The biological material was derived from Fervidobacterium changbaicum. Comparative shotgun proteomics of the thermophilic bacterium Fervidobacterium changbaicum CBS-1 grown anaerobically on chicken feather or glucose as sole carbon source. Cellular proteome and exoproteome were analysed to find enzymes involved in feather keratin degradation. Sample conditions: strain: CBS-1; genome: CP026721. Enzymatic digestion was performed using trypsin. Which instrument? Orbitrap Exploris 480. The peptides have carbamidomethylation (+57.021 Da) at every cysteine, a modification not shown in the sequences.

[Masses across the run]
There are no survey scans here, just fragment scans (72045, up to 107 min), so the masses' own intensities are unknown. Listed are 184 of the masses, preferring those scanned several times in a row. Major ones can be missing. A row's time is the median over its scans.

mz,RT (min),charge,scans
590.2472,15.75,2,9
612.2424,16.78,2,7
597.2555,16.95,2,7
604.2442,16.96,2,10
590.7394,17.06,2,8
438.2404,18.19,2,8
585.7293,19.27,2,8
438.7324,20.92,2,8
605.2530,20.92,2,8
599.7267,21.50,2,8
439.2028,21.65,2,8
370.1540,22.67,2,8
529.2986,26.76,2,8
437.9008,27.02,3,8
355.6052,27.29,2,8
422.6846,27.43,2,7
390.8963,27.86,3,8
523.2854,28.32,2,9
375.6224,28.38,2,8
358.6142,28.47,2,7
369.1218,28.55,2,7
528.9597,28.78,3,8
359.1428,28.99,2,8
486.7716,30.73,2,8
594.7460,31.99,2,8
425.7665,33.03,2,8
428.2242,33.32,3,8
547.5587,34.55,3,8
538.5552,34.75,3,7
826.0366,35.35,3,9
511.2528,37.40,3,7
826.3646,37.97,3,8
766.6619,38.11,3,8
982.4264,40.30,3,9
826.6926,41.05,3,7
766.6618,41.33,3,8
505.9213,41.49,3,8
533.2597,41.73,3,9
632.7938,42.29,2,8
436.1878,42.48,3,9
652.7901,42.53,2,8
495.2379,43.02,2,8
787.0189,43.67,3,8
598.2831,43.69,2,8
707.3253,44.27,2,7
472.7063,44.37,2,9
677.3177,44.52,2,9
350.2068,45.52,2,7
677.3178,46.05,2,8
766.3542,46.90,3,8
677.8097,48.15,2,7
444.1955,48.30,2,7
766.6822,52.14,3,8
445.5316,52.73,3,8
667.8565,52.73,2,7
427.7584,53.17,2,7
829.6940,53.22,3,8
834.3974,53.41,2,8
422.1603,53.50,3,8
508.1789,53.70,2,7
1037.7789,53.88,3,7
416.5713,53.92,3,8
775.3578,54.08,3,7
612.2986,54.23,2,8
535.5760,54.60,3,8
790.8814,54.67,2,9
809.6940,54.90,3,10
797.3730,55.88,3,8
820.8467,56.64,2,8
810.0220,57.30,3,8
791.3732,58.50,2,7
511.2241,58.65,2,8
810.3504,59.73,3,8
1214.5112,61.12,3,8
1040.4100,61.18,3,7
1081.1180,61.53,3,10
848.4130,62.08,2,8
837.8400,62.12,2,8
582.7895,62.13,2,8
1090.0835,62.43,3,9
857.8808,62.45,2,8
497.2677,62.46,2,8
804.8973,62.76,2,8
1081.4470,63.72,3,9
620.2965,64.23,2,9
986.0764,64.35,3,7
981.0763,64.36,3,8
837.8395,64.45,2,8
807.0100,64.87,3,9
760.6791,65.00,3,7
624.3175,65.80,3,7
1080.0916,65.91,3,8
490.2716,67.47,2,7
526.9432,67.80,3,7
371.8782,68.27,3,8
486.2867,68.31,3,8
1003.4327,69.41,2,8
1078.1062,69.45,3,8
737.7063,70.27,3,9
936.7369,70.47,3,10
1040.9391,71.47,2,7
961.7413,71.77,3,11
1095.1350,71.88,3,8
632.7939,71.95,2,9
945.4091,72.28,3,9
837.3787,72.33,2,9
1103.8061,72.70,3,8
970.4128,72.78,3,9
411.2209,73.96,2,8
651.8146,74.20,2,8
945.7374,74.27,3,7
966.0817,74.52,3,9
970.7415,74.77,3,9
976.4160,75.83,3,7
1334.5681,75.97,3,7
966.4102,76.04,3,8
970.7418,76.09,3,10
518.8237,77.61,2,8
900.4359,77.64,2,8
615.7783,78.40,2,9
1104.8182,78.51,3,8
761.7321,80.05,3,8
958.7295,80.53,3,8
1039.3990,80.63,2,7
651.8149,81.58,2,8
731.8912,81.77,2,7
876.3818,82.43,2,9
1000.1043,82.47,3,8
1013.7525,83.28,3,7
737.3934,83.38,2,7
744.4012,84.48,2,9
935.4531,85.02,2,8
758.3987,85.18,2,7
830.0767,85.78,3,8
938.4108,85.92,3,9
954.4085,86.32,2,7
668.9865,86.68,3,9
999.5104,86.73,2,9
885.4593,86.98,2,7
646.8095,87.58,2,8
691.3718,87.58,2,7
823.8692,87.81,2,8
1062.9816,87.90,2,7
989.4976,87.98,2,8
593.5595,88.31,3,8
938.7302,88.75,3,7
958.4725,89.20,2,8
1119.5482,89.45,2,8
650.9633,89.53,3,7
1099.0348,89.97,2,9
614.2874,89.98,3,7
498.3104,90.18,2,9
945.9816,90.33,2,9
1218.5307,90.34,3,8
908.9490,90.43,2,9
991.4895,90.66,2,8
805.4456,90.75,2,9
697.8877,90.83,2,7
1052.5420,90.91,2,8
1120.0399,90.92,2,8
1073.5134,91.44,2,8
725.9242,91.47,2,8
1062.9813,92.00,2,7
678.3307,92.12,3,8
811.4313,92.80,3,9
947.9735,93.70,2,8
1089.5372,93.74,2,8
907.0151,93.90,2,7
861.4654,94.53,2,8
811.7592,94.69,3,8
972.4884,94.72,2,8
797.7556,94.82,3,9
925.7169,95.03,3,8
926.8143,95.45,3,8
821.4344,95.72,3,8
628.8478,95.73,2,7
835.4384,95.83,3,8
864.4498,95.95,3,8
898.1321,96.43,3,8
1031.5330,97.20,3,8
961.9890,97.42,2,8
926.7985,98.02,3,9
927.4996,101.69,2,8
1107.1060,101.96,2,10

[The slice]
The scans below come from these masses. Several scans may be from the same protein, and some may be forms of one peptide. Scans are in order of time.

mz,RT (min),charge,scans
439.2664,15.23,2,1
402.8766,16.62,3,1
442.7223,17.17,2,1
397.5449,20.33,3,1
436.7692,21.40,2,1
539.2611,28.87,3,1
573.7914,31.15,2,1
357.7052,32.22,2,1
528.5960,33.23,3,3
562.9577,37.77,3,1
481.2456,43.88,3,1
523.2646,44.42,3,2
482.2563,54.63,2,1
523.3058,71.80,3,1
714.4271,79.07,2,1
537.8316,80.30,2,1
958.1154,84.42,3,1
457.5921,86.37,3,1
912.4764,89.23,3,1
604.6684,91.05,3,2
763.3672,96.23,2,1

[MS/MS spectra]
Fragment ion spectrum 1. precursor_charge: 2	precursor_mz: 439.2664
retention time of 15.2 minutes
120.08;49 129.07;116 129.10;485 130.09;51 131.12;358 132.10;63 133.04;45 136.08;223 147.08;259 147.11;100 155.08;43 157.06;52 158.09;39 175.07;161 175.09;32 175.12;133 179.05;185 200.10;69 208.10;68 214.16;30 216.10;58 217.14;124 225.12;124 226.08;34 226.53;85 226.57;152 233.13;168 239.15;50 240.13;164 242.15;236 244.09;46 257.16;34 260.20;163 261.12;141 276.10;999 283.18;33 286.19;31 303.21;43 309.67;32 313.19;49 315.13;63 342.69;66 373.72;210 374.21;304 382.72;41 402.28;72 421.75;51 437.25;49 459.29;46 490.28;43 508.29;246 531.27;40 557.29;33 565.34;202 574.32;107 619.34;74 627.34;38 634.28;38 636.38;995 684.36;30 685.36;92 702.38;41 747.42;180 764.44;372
Fragment ions: 147.11 y1; 303.21 y2; 402.28 y3; 565.34 y4; 283.18 y4^2; 636.38 y5; 764.44 y6; 382.72 y6^2; 242.15 b2; 313.19 b3; 129.10 y1-18; 130.09 y1-17; 286.19 y2-17; 747.42 y6-17; 374.21 y6-17^2; 225.12 b2-17; 214.16 a2; 490.28 int(AYVR); 136.08 Imm-Y
Top hit: IQAYVRK
Reliability: secure
Close rivals: nothing close
Source protein: Lysine--tRNA ligase (lysS, A0AAE6CDX0)

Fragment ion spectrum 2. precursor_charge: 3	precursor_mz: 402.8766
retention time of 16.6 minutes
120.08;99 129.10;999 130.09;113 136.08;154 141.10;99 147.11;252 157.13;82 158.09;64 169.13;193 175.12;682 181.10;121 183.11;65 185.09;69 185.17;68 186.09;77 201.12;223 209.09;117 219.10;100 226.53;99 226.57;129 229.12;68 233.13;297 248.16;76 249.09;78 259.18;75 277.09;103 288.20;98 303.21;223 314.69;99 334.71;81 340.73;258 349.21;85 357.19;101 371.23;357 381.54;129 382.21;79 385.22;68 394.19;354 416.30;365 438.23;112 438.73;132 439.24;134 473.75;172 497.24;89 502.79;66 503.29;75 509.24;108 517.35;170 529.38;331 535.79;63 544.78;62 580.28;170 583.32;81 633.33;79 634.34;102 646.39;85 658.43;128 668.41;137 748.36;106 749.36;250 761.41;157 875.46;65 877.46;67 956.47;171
Fragment ions: 175.12 y1; 303.21 y2; 416.30 y3; 517.35 y4; 259.18 y4^2; 646.39 y5; 761.41 y6; 875.46 y7; 438.23 y7^2; 473.75 y8^2; 158.09 y1-17; 314.69 y5-18^2; 382.21 b4-64; 497.24 b5-64; 233.13 a2; 381.54 parent-64^3
Top hit: M[+15.9949]IANDETIKR
Reliability: secure
Close rivals: nothing close
Source protein: Lysine--tRNA ligase (lysS, A0AAE6CDX0)

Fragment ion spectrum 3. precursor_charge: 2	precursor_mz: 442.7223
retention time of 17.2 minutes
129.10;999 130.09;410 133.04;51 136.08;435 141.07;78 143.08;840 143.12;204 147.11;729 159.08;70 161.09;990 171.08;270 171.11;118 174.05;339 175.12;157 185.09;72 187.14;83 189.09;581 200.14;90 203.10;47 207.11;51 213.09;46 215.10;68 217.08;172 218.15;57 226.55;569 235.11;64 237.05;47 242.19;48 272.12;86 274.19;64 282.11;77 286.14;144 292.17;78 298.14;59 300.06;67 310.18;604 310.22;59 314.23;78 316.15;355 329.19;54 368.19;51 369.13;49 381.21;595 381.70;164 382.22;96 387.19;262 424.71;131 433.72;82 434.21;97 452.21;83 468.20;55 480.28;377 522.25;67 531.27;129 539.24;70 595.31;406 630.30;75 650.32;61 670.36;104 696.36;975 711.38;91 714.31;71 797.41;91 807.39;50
Fragment ions: 147.11 y1; 310.18 y2; 480.28 y4; 595.31 y5; 696.36 y6; 797.41 y7; 189.09 b2; 129.10 y1-18; 130.09 y1-17; 292.17 y2-18; 171.08 b2-18; 272.12 b3-18; 161.09 a2; 433.72 parent-18^2; 143.12 int(VA-28); 171.11 int(VA); 185.09 int(TT-18); 203.10 int(TT); 207.11 int(AY-28); 215.10 int(DV); 217.08 int(TD); 235.11 int(AY); 286.14 int(DVA); 298.14 int(TDV-18); 316.15 int(TDV); 387.19 int(TDVA); 136.08 Imm-Y
Top hit: STTDVAYK
Reliability: secure
Close rivals: nothing close
Source protein: Methyl-accepting chemotaxis protein (CBS1_04175, A0ABX5QRC3)

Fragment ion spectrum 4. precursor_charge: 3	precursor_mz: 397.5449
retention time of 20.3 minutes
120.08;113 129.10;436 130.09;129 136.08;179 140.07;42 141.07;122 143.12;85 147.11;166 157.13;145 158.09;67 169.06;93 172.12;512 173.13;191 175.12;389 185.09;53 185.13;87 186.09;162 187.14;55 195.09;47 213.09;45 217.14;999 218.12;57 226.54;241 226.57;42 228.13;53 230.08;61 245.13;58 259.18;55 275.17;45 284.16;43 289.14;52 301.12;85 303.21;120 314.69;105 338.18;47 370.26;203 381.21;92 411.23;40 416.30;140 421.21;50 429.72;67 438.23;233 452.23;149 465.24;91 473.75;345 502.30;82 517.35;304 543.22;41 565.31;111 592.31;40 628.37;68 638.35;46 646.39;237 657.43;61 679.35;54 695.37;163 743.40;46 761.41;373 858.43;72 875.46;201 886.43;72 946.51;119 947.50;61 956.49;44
Relative to scan 2, this peptide measures about 16.00 Da lighter. Recurring here: scan 2's y3, y4, y4^2, y5, y6, y7, y7^2 and y8^2.
Fragment ions: 175.12 y1; 303.21 y2; 416.30 y3; 517.35 y4; 259.18 y4^2; 646.39 y5; 761.41 y6; 381.21 y6^2; 875.46 y7; 438.23 y7^2; 946.51 y8; 473.75 y8^2; 245.13 b2; 158.09 y1-17; 628.37 y5-18; 314.69 y5-18^2; 743.40 y6-18; 858.43 y7-17; 429.72 y7-17^2; 465.24 y8-17^2; 217.14 a2; 157.13 int(IA-28); 185.13 int(IA); 186.09 int(AN); 230.08 int(ND); 301.12 int(AND)
Top hit: MIANDETIKR
Reliability: secure
Close rivals: nothing close
Source protein: Lysine--tRNA ligase (lysS, A0AAE6CDX0)

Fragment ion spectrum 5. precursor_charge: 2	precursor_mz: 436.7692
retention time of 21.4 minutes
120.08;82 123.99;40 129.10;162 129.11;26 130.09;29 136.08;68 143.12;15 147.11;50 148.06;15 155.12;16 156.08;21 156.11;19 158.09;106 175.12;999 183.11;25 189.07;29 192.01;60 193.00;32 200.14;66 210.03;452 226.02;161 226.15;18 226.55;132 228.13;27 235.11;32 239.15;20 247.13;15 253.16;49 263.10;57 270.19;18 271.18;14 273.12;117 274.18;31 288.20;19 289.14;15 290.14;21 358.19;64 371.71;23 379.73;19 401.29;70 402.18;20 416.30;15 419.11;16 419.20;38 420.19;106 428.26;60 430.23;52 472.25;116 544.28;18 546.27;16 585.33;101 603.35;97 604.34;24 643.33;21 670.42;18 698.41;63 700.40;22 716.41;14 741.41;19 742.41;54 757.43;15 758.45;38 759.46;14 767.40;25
Fragment ions: 175.12 y1; 288.20 y2; 401.29 y3; 603.35 y5; 270.19 b2; 472.25 b4; 585.33 b5; 698.41 b6; 158.09 y1-17; 271.18 y2-17; 742.41 y6-17; 371.71 y6-17^2; 253.16 b2-17; 670.42 a6; 428.26 parent-17^2; 129.11 Imm-R
Top hit: IRSDIIR
Reliability: favoured
Close rivals: nothing close
Source protein: Lysine--tRNA ligase (lysS, A0AAE6CDX0), if the peptide is right

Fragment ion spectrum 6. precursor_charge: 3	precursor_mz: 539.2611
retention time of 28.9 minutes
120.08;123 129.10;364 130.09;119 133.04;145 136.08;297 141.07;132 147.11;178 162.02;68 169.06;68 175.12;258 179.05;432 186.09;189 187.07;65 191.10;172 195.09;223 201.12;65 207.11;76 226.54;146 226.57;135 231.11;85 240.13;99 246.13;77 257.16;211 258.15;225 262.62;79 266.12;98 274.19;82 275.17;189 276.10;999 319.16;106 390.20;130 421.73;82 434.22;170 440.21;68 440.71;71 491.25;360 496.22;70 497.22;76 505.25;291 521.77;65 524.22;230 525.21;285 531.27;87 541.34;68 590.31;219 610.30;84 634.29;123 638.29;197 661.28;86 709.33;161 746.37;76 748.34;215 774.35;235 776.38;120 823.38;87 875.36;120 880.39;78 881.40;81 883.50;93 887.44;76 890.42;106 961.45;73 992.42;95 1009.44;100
Fragment ions: 147.11 y1; 275.17 y2; 390.20 y3; 491.25 y4; 246.13 y4^2; 590.31 y5; 776.38 y7; 890.42 y8; 961.45 y9; 129.10 y1-18; 130.09 y1-17; 257.16 y2-18; 258.15 y2-17; 524.22 b4-18; 525.21 b4-17; 262.62 b4-18^2; 638.29 b5-17; 319.16 b5-18^2; 709.33 b6-17; 880.39 b8-17; 440.21 b8-18^2; 440.71 b8-17^2; 1009.44 b9-17; 120.08 Imm-F
Top hit: QFEHLANGEVTDQK
Reliability: secure
Close rivals: nothing close
Source protein: Lysine--tRNA ligase (lysS, A0AAE6CDX0)

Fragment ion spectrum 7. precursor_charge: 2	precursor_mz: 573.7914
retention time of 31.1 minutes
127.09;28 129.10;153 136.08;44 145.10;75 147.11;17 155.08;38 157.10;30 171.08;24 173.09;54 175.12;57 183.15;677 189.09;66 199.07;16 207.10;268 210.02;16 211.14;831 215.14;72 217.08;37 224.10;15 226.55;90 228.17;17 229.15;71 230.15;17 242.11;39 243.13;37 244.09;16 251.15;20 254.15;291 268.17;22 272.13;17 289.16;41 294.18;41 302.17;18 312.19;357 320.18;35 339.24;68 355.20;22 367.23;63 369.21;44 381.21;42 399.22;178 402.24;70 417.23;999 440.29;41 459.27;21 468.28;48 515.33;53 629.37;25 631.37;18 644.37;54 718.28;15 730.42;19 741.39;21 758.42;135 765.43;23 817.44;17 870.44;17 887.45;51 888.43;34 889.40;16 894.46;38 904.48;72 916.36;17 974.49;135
Fragment ions: 175.12 y1; 289.16 y2; 402.24 y3; 515.33 y4; 644.37 y5; 758.42 y6; 887.45 y7; 974.49 y8; 173.09 b2; 272.13 y2-17; 741.39 y6-17; 155.08 b2-18; 242.11 b3-18; 145.10 a2
Top hit: ATSENELLNR
Reliability: probable
Close rivals: nothing close
Source protein: Methyl-accepting chemotaxis protein (CBS1_04175, A0ABX5QRC3)

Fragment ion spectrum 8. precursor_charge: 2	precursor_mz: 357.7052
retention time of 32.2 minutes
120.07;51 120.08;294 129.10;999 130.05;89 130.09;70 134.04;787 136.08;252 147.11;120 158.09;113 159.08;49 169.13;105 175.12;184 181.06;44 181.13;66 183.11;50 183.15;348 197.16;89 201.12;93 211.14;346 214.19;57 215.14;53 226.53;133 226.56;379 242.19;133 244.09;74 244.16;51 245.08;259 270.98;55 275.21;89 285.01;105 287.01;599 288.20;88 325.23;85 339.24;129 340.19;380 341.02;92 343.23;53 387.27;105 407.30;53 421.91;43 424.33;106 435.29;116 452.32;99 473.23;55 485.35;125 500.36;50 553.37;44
Fragment ions: nothing assigned
Top hit: no confident match

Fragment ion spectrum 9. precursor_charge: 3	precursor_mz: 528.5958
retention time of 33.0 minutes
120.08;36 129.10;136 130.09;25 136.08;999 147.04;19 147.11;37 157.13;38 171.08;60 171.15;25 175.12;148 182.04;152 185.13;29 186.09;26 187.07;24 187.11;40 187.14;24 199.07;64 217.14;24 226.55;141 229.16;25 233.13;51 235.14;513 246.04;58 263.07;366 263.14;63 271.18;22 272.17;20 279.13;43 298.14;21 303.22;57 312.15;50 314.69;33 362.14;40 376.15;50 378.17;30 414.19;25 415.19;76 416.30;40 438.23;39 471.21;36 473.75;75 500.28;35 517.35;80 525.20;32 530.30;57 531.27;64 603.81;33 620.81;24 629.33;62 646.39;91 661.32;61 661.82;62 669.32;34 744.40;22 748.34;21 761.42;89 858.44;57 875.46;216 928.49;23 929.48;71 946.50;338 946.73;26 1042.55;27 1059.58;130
Relative to scan 2, the neutral mass is about 377.16 Da heavier. The peaks in common include that scan's y2, y3, y4, y5, y6, y7, y7^2 and y8^2.
Fragment ions: 175.12 y1; 303.22 y2; 416.30 y3; 517.35 y4; 646.39 y5; 761.42 y6; 875.46 y7; 438.23 y7^2; 946.50 y8; 473.75 y8^2; 1059.58 y9; 530.30 y9^2; 603.81 y10^2; 661.32 y11^2; 263.14 b2; 378.17 b3; 525.20 b4; 314.69 y5-18^2; 744.40 y6-17; 858.44 y7-17; 928.49 y8-18; 929.48 y8-17; 1042.55 y9-17; 629.33 y11-64^2; 235.14 a2; 157.13 int(IA-28); 185.13 int(IA); 186.09 int(AN); 263.07 int(DM[+15.9949]); 362.14 int(VDM[+15.9949]); 376.15 int(DM[+15.9949]I); 136.08 Imm-Y; 661.82 y11^2 M+1
Top hit: YVDM[+15.9949]IANDETIKR
Reliability: secure
Close rivals: nothing close
Source protein: Lysine--tRNA ligase (lysS, A0AAE6CDX0)

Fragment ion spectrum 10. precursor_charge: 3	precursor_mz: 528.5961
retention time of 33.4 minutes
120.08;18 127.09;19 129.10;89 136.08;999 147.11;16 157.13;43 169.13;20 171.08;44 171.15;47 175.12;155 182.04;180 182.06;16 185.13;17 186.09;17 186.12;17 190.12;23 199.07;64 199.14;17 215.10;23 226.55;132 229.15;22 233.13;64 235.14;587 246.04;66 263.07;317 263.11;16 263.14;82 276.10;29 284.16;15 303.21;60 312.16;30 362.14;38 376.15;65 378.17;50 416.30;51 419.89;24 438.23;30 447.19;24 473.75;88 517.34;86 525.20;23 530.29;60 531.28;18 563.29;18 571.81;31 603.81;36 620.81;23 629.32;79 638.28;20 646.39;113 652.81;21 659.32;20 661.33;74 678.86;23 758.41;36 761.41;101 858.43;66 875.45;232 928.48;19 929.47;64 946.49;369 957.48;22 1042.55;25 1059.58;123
The same precursor as scan 9 and at about the same time. The peaks in common include that scan's y7, y7^2, y8, y8^2, y9, y9^2, y10^2 and y11^2.
Fragment ions: 175.12 y1; 303.21 y2; 416.30 y3; 517.34 y4; 646.39 y5; 761.41 y6; 875.45 y7; 438.23 y7^2; 946.49 y8; 473.75 y8^2; 1059.58 y9; 530.29 y9^2; 603.81 y10^2; 661.33 y11^2; 263.14 b2; 378.17 b3; 525.20 b4; 638.28 b5; 858.43 y7-17; 928.48 y8-18; 929.47 y8-17; 1042.55 y9-17; 571.81 y10-64^2; 629.32 y11-64^2; 652.81 y11-17^2; 235.14 a2; 157.13 int(IA-28); 185.13 int(IA); 186.09 int(AN); 215.10 int(VD); 263.07 int(DM[+15.9949]); 362.14 int(VDM[+15.9949]); 376.15 int(DM[+15.9949]I); 447.19 int(DM[+15.9949]IA); 136.08 Imm-Y
Top hit: YVDM[+15.9949]IANDETIKR
Reliability: secure
Close rivals: nothing close
Source protein: Lysine--tRNA ligase (lysS, A0AAE6CDX0)

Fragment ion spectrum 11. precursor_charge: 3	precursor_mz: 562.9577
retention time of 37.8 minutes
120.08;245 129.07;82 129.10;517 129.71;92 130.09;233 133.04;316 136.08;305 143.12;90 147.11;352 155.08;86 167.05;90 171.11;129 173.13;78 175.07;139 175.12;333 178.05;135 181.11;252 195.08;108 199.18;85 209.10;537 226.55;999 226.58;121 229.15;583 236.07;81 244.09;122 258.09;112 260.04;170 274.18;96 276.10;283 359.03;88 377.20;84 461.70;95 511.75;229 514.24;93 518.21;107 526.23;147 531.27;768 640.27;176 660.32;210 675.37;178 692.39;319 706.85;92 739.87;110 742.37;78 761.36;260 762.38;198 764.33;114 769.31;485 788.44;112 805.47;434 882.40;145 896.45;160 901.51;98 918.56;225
Fragment ions: 147.11 y1; 692.39 y5; 805.47 y6; 918.56 y7; 739.87 y12^2; 209.10 b2; 526.23 b5; 640.27 b6; 769.31 b7; 882.40 b8; 706.85 b12^2; 129.10 y1-18; 130.09 y1-17; 675.37 y5-17; 788.44 y6-17; 762.38 b13-17^2; 181.11 a2; 120.08 Imm-F
Top hit: HATSENELLNRFQK
Reliability: secure
Close rivals: nothing close
Source protein: Methyl-accepting chemotaxis protein (CBS1_04175, A0ABX5QRC3)

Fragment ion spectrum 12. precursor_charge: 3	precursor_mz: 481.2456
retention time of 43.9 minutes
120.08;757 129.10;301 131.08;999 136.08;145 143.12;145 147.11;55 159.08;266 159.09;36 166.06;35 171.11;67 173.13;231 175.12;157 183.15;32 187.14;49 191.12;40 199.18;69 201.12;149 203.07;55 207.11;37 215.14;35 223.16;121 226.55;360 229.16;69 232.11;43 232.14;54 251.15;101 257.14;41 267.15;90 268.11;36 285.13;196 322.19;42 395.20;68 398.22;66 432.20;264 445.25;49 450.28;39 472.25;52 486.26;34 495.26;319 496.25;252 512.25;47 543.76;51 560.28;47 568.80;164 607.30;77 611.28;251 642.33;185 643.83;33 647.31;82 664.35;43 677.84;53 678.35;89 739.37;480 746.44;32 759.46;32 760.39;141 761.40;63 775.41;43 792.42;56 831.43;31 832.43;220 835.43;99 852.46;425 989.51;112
Fragment ions: 175.12 y1; 232.14 y2; 395.20 y3; 496.25 y4; 611.28 y5; 739.37 y6; 852.46 y7; 989.51 y8; 495.26 y8^2; 568.80 y9^2; 642.33 y10^2; 677.84 y11^2; 159.08 b2; 835.43 y7-17; 486.26 y8-18^2; 560.28 y9-17^2; 131.08 a2; 223.16 int(HI-28); 251.15 int(HI); 257.14 int(FH-28); 285.13 int(FH); 398.22 int(FHI); 432.20 int(FFH); 120.08 Imm-F; 136.08 Imm-Y
Top hit: SAFFHIKDTYGR
Reliability: secure
Close rivals: nothing close
Source protein: Lysine--tRNA ligase (lysS, A0AAE6CDX0)

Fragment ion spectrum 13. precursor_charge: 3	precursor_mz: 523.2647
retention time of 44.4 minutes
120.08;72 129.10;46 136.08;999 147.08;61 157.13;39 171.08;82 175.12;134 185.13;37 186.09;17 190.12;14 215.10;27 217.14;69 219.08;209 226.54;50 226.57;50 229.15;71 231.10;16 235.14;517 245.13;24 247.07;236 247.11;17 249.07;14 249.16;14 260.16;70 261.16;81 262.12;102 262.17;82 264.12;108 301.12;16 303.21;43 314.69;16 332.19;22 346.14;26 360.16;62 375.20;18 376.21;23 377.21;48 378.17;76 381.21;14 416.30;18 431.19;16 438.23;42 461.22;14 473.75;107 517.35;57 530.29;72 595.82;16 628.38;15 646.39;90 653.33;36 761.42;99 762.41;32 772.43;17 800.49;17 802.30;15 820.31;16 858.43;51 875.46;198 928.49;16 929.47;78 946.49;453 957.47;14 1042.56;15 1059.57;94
Compared with scan 9, the neutral mass is about 15.99 Da lighter. Recurring here: that scan's y5, y6, y7, y7^2, y8, y8^2, y9 and y9^2. Shifted by that mass, divided by the ion's charge: scan 9's y10^2 to 595.82, y11^2 to 653.33.
Fragment ions: 175.12 y1; 303.21 y2; 416.30 y3; 517.35 y4; 646.39 y5; 761.42 y6; 381.21 y6^2; 875.46 y7; 438.23 y7^2; 946.49 y8; 473.75 y8^2; 1059.57 y9; 530.29 y9^2; 595.82 y10^2; 653.33 y11^2; 378.17 b3; 628.38 y5-18; 314.69 y5-18^2; 858.43 y7-17; 928.49 y8-18; 929.47 y8-17; 1042.56 y9-17; 360.16 b3-18; 235.14 a2; 157.13 int(IA-28); 185.13 int(IA); 186.09 int(AN); 215.10 int(VD); 217.14 int(MI-28); 219.08 int(DM-28); 231.10 int(ET); 245.13 int(MI); 247.07 int(DM); 301.12 int(AND); 346.14 int(VDM); 431.19 int(DMIA); 136.08 Imm-Y
Top hit: YVDMIANDETIKR
Reliability: secure
Close rivals: nothing close
Source protein: Lysine--tRNA ligase (lysS, A0AAE6CDX0)

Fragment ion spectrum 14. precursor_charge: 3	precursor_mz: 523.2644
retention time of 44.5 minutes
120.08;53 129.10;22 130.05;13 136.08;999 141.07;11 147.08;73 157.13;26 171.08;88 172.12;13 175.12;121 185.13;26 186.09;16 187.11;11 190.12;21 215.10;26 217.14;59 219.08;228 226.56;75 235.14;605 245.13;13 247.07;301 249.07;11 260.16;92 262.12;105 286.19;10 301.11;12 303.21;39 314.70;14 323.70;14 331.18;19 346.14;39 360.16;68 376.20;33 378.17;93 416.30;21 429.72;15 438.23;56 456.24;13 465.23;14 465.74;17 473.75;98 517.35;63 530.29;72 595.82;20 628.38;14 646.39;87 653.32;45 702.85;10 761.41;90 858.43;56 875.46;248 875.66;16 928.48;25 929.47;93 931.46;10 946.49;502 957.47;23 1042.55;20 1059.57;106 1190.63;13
The same precursor as scan 13 and at about the same time. Shared peaks include scan 13's y7, y7^2, y8, y8^2, y9, y9^2, y10^2 and y11^2.
Fragment ions: 175.12 y1; 303.21 y2; 416.30 y3; 517.35 y4; 646.39 y5; 323.70 y5^2; 761.41 y6; 875.46 y7; 438.23 y7^2; 946.49 y8; 473.75 y8^2; 1059.57 y9; 530.29 y9^2; 1190.63 y10; 595.82 y10^2; 653.32 y11^2; 702.85 y12^2; 378.17 b3; 286.19 y2-17; 628.38 y5-18; 314.70 y5-18^2; 858.43 y7-17; 429.72 y7-17^2; 928.48 y8-18; 929.47 y8-17; 465.23 y8-17^2; 1042.55 y9-17; 245.13 b2-18; 360.16 b3-18; 235.14 a2; 157.13 int(IA-28); 185.13 int(IA); 186.09 int(AN); 187.11 int(VD-28); 215.10 int(VD); 219.08 int(DM-28); 247.07 int(DM); 301.11 int(AND); 346.14 int(VDM); 136.08 Imm-Y
Top hit: YVDMIANDETIKR
Reliability: secure
Close rivals: nothing close
Source protein: Lysine--tRNA ligase (lysS, A0AAE6CDX0)

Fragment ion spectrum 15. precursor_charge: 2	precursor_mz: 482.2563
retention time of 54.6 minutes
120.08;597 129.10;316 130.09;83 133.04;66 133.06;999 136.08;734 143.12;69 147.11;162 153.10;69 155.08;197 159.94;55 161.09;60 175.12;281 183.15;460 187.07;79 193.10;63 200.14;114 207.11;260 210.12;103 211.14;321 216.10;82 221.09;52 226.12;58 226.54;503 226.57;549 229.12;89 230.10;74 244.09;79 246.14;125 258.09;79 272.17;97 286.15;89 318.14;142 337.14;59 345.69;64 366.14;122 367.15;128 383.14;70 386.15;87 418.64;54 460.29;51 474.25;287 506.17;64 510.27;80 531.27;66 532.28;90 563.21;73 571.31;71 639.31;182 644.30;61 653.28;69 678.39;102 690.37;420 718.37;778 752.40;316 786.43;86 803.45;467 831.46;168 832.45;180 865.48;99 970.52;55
Fragment ions: nothing assigned
Top hit: no reliable match

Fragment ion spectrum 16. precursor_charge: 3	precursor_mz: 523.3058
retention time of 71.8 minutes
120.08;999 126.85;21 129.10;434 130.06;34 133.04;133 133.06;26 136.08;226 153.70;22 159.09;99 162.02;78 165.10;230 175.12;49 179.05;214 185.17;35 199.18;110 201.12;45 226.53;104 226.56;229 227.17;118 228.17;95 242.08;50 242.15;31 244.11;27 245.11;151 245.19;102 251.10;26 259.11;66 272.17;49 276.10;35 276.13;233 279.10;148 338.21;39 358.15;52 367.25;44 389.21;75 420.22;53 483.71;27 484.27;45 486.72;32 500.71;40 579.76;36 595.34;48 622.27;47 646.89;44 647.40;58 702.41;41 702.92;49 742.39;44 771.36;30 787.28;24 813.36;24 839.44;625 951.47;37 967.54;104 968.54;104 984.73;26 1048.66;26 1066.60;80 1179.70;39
Fragment ions: 245.11 y2; 742.39 y6; 839.44 y7; 420.22 y7^2; 967.54 y8; 484.27 y8^2; 1066.60 y9; 646.89 y11^2; 276.13 b2; 389.21 b3; 259.11 b2-17; 702.41 b12-17^2; 199.18 int(LL-28); 227.17 int(LL); 228.17 int(VK); 367.25 int(PLR); 595.34 int(PLRPM); 120.08 Imm-F; 647.40 y11^2 M+1; 702.92 b12-17^2 M+1; 968.54 y8 M+1
Top hit: FQLLVKPLRPMPE
Reliability: secure
Close rivals: nothing close
Source protein: Lysine--tRNA ligase (lysS, A0AAE6CDX0)

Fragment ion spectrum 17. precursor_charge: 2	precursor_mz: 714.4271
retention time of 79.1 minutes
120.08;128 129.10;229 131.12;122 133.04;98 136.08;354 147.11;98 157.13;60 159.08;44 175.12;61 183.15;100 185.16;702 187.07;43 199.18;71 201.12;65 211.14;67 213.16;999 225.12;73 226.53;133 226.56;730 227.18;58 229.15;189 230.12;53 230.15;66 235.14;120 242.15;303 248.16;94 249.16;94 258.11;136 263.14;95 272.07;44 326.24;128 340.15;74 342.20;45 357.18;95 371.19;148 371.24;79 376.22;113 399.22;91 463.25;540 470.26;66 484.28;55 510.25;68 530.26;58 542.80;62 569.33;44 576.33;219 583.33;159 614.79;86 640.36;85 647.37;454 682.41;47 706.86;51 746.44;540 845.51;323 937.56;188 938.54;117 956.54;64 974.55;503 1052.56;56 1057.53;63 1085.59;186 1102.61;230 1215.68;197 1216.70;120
Fragment ions: 147.11 y1; 248.16 y2; 376.22 y3; 463.25 y4; 576.33 y5; 647.37 y6; 746.44 y7; 845.51 y8; 974.55 y9; 1102.61 y10; 213.16 b2; 326.24 b3; 682.41 b6; 129.10 y1-18; 230.15 y2-18; 956.54 y9-18; 1085.59 y10-17; 542.80 y10-18^2; 185.16 a2; 199.18 int(LL-28); 201.12 int(IS); 227.18 int(LL); 242.15 int(LQ); 258.11 int(QE); 357.18 int(QEV); 371.19 int(LQE); 399.22 int(EVVA); 470.26 int(LQEV); 484.28 int(LLQE)
Top hit: VLLQEVVAISQTK
Reliability: secure
Close rivals: nothing close
Source protein: Methyl-accepting chemotaxis protein (CBS1_04175, A0ABX5QRC3)

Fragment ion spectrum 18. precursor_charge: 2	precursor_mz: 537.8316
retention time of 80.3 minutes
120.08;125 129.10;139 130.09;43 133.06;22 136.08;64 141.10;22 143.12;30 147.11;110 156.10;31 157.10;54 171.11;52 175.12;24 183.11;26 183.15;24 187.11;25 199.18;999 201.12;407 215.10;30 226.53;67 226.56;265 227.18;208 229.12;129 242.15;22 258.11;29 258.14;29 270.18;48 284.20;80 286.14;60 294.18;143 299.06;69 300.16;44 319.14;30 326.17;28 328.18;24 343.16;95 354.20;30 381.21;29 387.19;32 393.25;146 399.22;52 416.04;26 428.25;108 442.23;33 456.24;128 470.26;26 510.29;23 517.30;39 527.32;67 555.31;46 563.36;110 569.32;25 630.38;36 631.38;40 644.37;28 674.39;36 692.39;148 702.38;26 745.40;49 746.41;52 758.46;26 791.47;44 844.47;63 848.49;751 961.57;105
Fragment ions: 147.11 y1; 294.18 y2; 393.25 y3; 563.36 y5; 692.39 y6; 791.47 y7; 848.49 y8; 961.57 y9; 227.18 b2; 284.20 b3; 569.32 b6; 129.10 y1-18; 130.09 y1-17; 674.39 y6-18; 199.18 a2; 143.12 int(IG-28); 157.10 int(GV); 171.11 int(IG); 201.12 int(VE-28); 229.12 int(VE); 270.18 int(IGV); 286.14 int(GVE); 300.16 int(EGI); 343.16 int(GVEG); 399.22 int(IGVE); 120.08 Imm-F
Top hit: IIGVEGIVFK
Reliability: secure
Close rivals: nothing close
Source protein: Lysine--tRNA ligase (lysS, A0AAE6CDX0)

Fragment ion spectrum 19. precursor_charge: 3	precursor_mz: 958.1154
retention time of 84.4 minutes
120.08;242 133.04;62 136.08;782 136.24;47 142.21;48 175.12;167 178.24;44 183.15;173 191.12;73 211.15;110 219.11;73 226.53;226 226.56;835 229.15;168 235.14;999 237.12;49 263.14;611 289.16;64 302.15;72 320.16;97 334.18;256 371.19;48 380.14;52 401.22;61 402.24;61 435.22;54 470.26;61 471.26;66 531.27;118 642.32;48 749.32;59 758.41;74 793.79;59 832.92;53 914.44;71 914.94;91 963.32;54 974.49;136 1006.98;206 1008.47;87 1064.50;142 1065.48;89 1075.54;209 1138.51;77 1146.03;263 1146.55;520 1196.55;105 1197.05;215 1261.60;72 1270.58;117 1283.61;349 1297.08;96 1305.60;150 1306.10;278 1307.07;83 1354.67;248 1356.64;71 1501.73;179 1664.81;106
Relative to scan 7, this peptide measures about 1725.76 Da heavier. Shared peaks include scan 7's y1, y2, y3, y6 and y8.
Fragment ions: 175.12 y1; 289.16 y2; 402.24 y3; 758.41 y6; 974.49 y8; 1075.54 y9; 642.32 y11^2; 1354.67 y12; 1501.73 y13; 1664.81 y14; 832.92 y14^2; 914.44 y15^2; 1006.98 y17^2; 1064.50 y18^2; 1146.03 y19^2; 1196.55 y20^2; 1305.60 y22^2; 263.14 b2; 334.18 b3; 371.19 y6-17^2; 435.22 y7-18^2; 1297.08 y22-17^2; 235.14 a2; 191.12 int(AF-28); 219.11 int(AF); 302.15 int(AFT-18); 320.16 int(AFT); 380.14 int(TYD); 470.26 int(NELL); 120.08 Imm-F; 136.08 Imm-Y; 914.94 y15^2 M+1; 1197.05 y20^2 M+1; 1306.10 y22^2 M+1
Top hit: YVAFTYDGQYYFAHATSENELLNR
Reliability: secure
Close rivals: nothing close
Source protein: Methyl-accepting chemotaxis protein (CBS1_04175, A0ABX5QRC3)

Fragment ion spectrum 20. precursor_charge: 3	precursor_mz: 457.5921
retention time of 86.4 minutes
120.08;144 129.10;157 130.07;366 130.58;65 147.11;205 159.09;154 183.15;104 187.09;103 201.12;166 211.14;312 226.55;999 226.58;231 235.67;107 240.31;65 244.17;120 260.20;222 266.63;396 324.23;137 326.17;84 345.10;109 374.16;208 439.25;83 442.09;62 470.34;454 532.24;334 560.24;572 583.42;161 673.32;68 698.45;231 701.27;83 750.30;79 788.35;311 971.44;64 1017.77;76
Fragment ions: 147.11 y1; 260.20 y2; 470.34 y4; 235.67 y4^2; 583.42 y5; 698.45 y6; 374.16 b3; 560.24 b4; 673.32 b5; 788.35 b6; 129.10 y1-18; 532.24 a4; 324.23 int(LPL); 326.17 int(DLP); 439.25 int(LDLP); 159.09 Imm-W
Top hit: RCGWLDLPLLK
Reliability: secure
Close rivals: nothing close
Source protein: Adenylosuccinate synthetase (purA, A0ABX5QS74)

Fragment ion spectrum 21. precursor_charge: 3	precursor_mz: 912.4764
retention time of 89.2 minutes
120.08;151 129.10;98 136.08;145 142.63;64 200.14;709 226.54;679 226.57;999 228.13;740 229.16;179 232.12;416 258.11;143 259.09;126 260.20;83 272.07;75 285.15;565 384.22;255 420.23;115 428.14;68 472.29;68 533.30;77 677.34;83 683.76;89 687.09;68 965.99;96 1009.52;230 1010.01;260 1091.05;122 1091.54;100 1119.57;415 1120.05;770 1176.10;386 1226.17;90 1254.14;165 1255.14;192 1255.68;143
Fragment ions: nothing assigned
Top hit: no peptide assigned

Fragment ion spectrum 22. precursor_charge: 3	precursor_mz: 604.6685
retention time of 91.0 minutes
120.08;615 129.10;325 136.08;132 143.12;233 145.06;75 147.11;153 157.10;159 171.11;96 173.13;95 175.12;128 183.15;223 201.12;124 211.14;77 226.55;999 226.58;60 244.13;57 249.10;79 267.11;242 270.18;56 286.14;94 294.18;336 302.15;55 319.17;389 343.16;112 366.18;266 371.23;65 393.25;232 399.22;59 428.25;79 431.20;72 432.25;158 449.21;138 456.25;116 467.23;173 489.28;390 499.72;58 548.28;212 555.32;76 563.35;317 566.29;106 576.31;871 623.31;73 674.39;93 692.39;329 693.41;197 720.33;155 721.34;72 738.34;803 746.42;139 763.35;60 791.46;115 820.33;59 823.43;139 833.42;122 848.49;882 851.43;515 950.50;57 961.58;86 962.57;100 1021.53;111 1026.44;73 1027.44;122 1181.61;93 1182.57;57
Against scan 18, the neutral mass is about 737.34 Da heavier. Shared peaks include scan 18's y1, y2, y3, y5, y6, y7, y8 and y9. Moved by the same mass: scan 18's b3 to 1021.53 (b10 here).
Fragment ions: 147.11 y1; 294.18 y2; 393.25 y3; 563.35 y5; 692.39 y6; 791.46 y7; 848.49 y8; 961.58 y9; 267.11 b2; 366.18 b3; 467.23 b4; 566.29 b5; 623.31 b6; 738.34 b7; 851.43 b8; 1021.53 b10; 129.10 y1-18; 674.39 y6-18; 249.10 b2-18; 449.21 b4-18; 548.28 b5-18; 720.33 b7-18; 833.42 b8-18; 823.43 a8; 143.12 int(IG-28); 157.10 int(VG); 171.11 int(IG); 173.13 int(VT-28); 201.12 int(VT); 270.18 int(IGV); 286.14 int(GDI); 343.16 int(GVEG); 399.22 int(GDII); 120.08 Imm-F; 962.57 y9 M+1
Top hit: EHVTVGDIIGVEGIVFK
Reliability: secure
Close rivals: nothing close
Source protein: Lysine--tRNA ligase (lysS, A0AAE6CDX0)

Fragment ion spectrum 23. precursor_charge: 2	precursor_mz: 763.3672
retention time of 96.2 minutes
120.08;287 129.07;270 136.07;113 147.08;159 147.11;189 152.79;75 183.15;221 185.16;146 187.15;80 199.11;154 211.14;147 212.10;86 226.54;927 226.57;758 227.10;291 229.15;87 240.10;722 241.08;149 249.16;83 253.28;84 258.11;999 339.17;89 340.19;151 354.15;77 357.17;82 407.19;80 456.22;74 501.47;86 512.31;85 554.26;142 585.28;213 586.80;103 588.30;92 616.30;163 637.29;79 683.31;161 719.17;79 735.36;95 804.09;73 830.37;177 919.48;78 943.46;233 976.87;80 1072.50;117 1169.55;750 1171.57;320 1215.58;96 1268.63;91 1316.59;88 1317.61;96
Fragment ions: 147.11 y1; 407.19 y3; 554.26 y4; 683.31 y5; 830.37 y6; 943.46 y7; 1072.50 y8; 1169.55 y9; 585.28 y9^2; 1268.63 y10; 258.11 b2; 357.17 b3; 240.10 b2-18; 241.08 b2-17; 339.17 b3-18; 199.11 int(PE-28); 227.10 int(PE); 340.19 int(PEL); 616.30 int(PELFE); 120.08 Imm-F
Top hit: EQVPELFEFMEK
Reliability: secure
Close rivals: nothing close
Source protein: Methyl-accepting chemotaxis protein (CBS1_04175, A0ABX5QRC3)

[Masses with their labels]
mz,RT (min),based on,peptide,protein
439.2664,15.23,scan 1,IQAYVRK,lysS
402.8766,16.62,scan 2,M[+15.9949]IANDETIKR,lysS
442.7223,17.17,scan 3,STTDVAYK,Methyl-accepting chemotaxis protein (A0ABX5QRC3)
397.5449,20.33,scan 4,MIANDETIKR,lysS
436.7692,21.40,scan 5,IRSDIIR (uncertain),"lysS, if the peptide is right"
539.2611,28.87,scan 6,QFEHLANGEVTDQK,lysS
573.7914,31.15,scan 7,ATSENELLNR,Methyl-accepting chemotaxis protein (A0ABX5QRC3)
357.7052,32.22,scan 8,unknown,-
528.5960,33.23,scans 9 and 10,YVDM[+15.9949]IANDETIKR,lysS
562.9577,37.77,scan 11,HATSENELLNRFQK,Methyl-accepting chemotaxis protein (A0ABX5QRC3)
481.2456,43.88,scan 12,SAFFHIKDTYGR,lysS
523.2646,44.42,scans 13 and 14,YVDMIANDETIKR,lysS
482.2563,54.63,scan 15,unknown,-
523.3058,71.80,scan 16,FQLLVKPLRPMPE,lysS
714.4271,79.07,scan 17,VLLQEVVAISQTK,Methyl-accepting chemotaxis protein (A0ABX5QRC3)
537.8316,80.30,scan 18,IIGVEGIVFK,lysS
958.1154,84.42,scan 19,YVAFTYDGQYYFAHATSENELLNR,Methyl-accepting chemotaxis protein (A0ABX5QRC3)
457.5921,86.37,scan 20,RCGWLDLPLLK,purA
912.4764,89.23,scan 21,unknown,-
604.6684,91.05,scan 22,EHVTVGDIIGVEGIVFK,lysS
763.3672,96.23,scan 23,EQVPELFEFMEK,Methyl-accepting chemotaxis protein (A0ABX5QRC3)

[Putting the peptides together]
- Scans 1, 2, 4, 6, 9, 10, 12, 13, 14, 16, 18 and 22: 8 peptides of Lysine--tRNA ligase (lysS, A0AAE6CDX0). These scans cover residues 40-53, 69-87, 98-114, 127-139 and 155-167 of its 505 residues. Scan 5 may belong here too.
- Scans 3, 7, 11, 17, 19 and 23: 6 peptides of Methyl-accepting chemotaxis protein (CBS1_04175, A0ABX5QRC3). These scans cover residues 37-57, 96-107 and 123-149 of its 421 residues.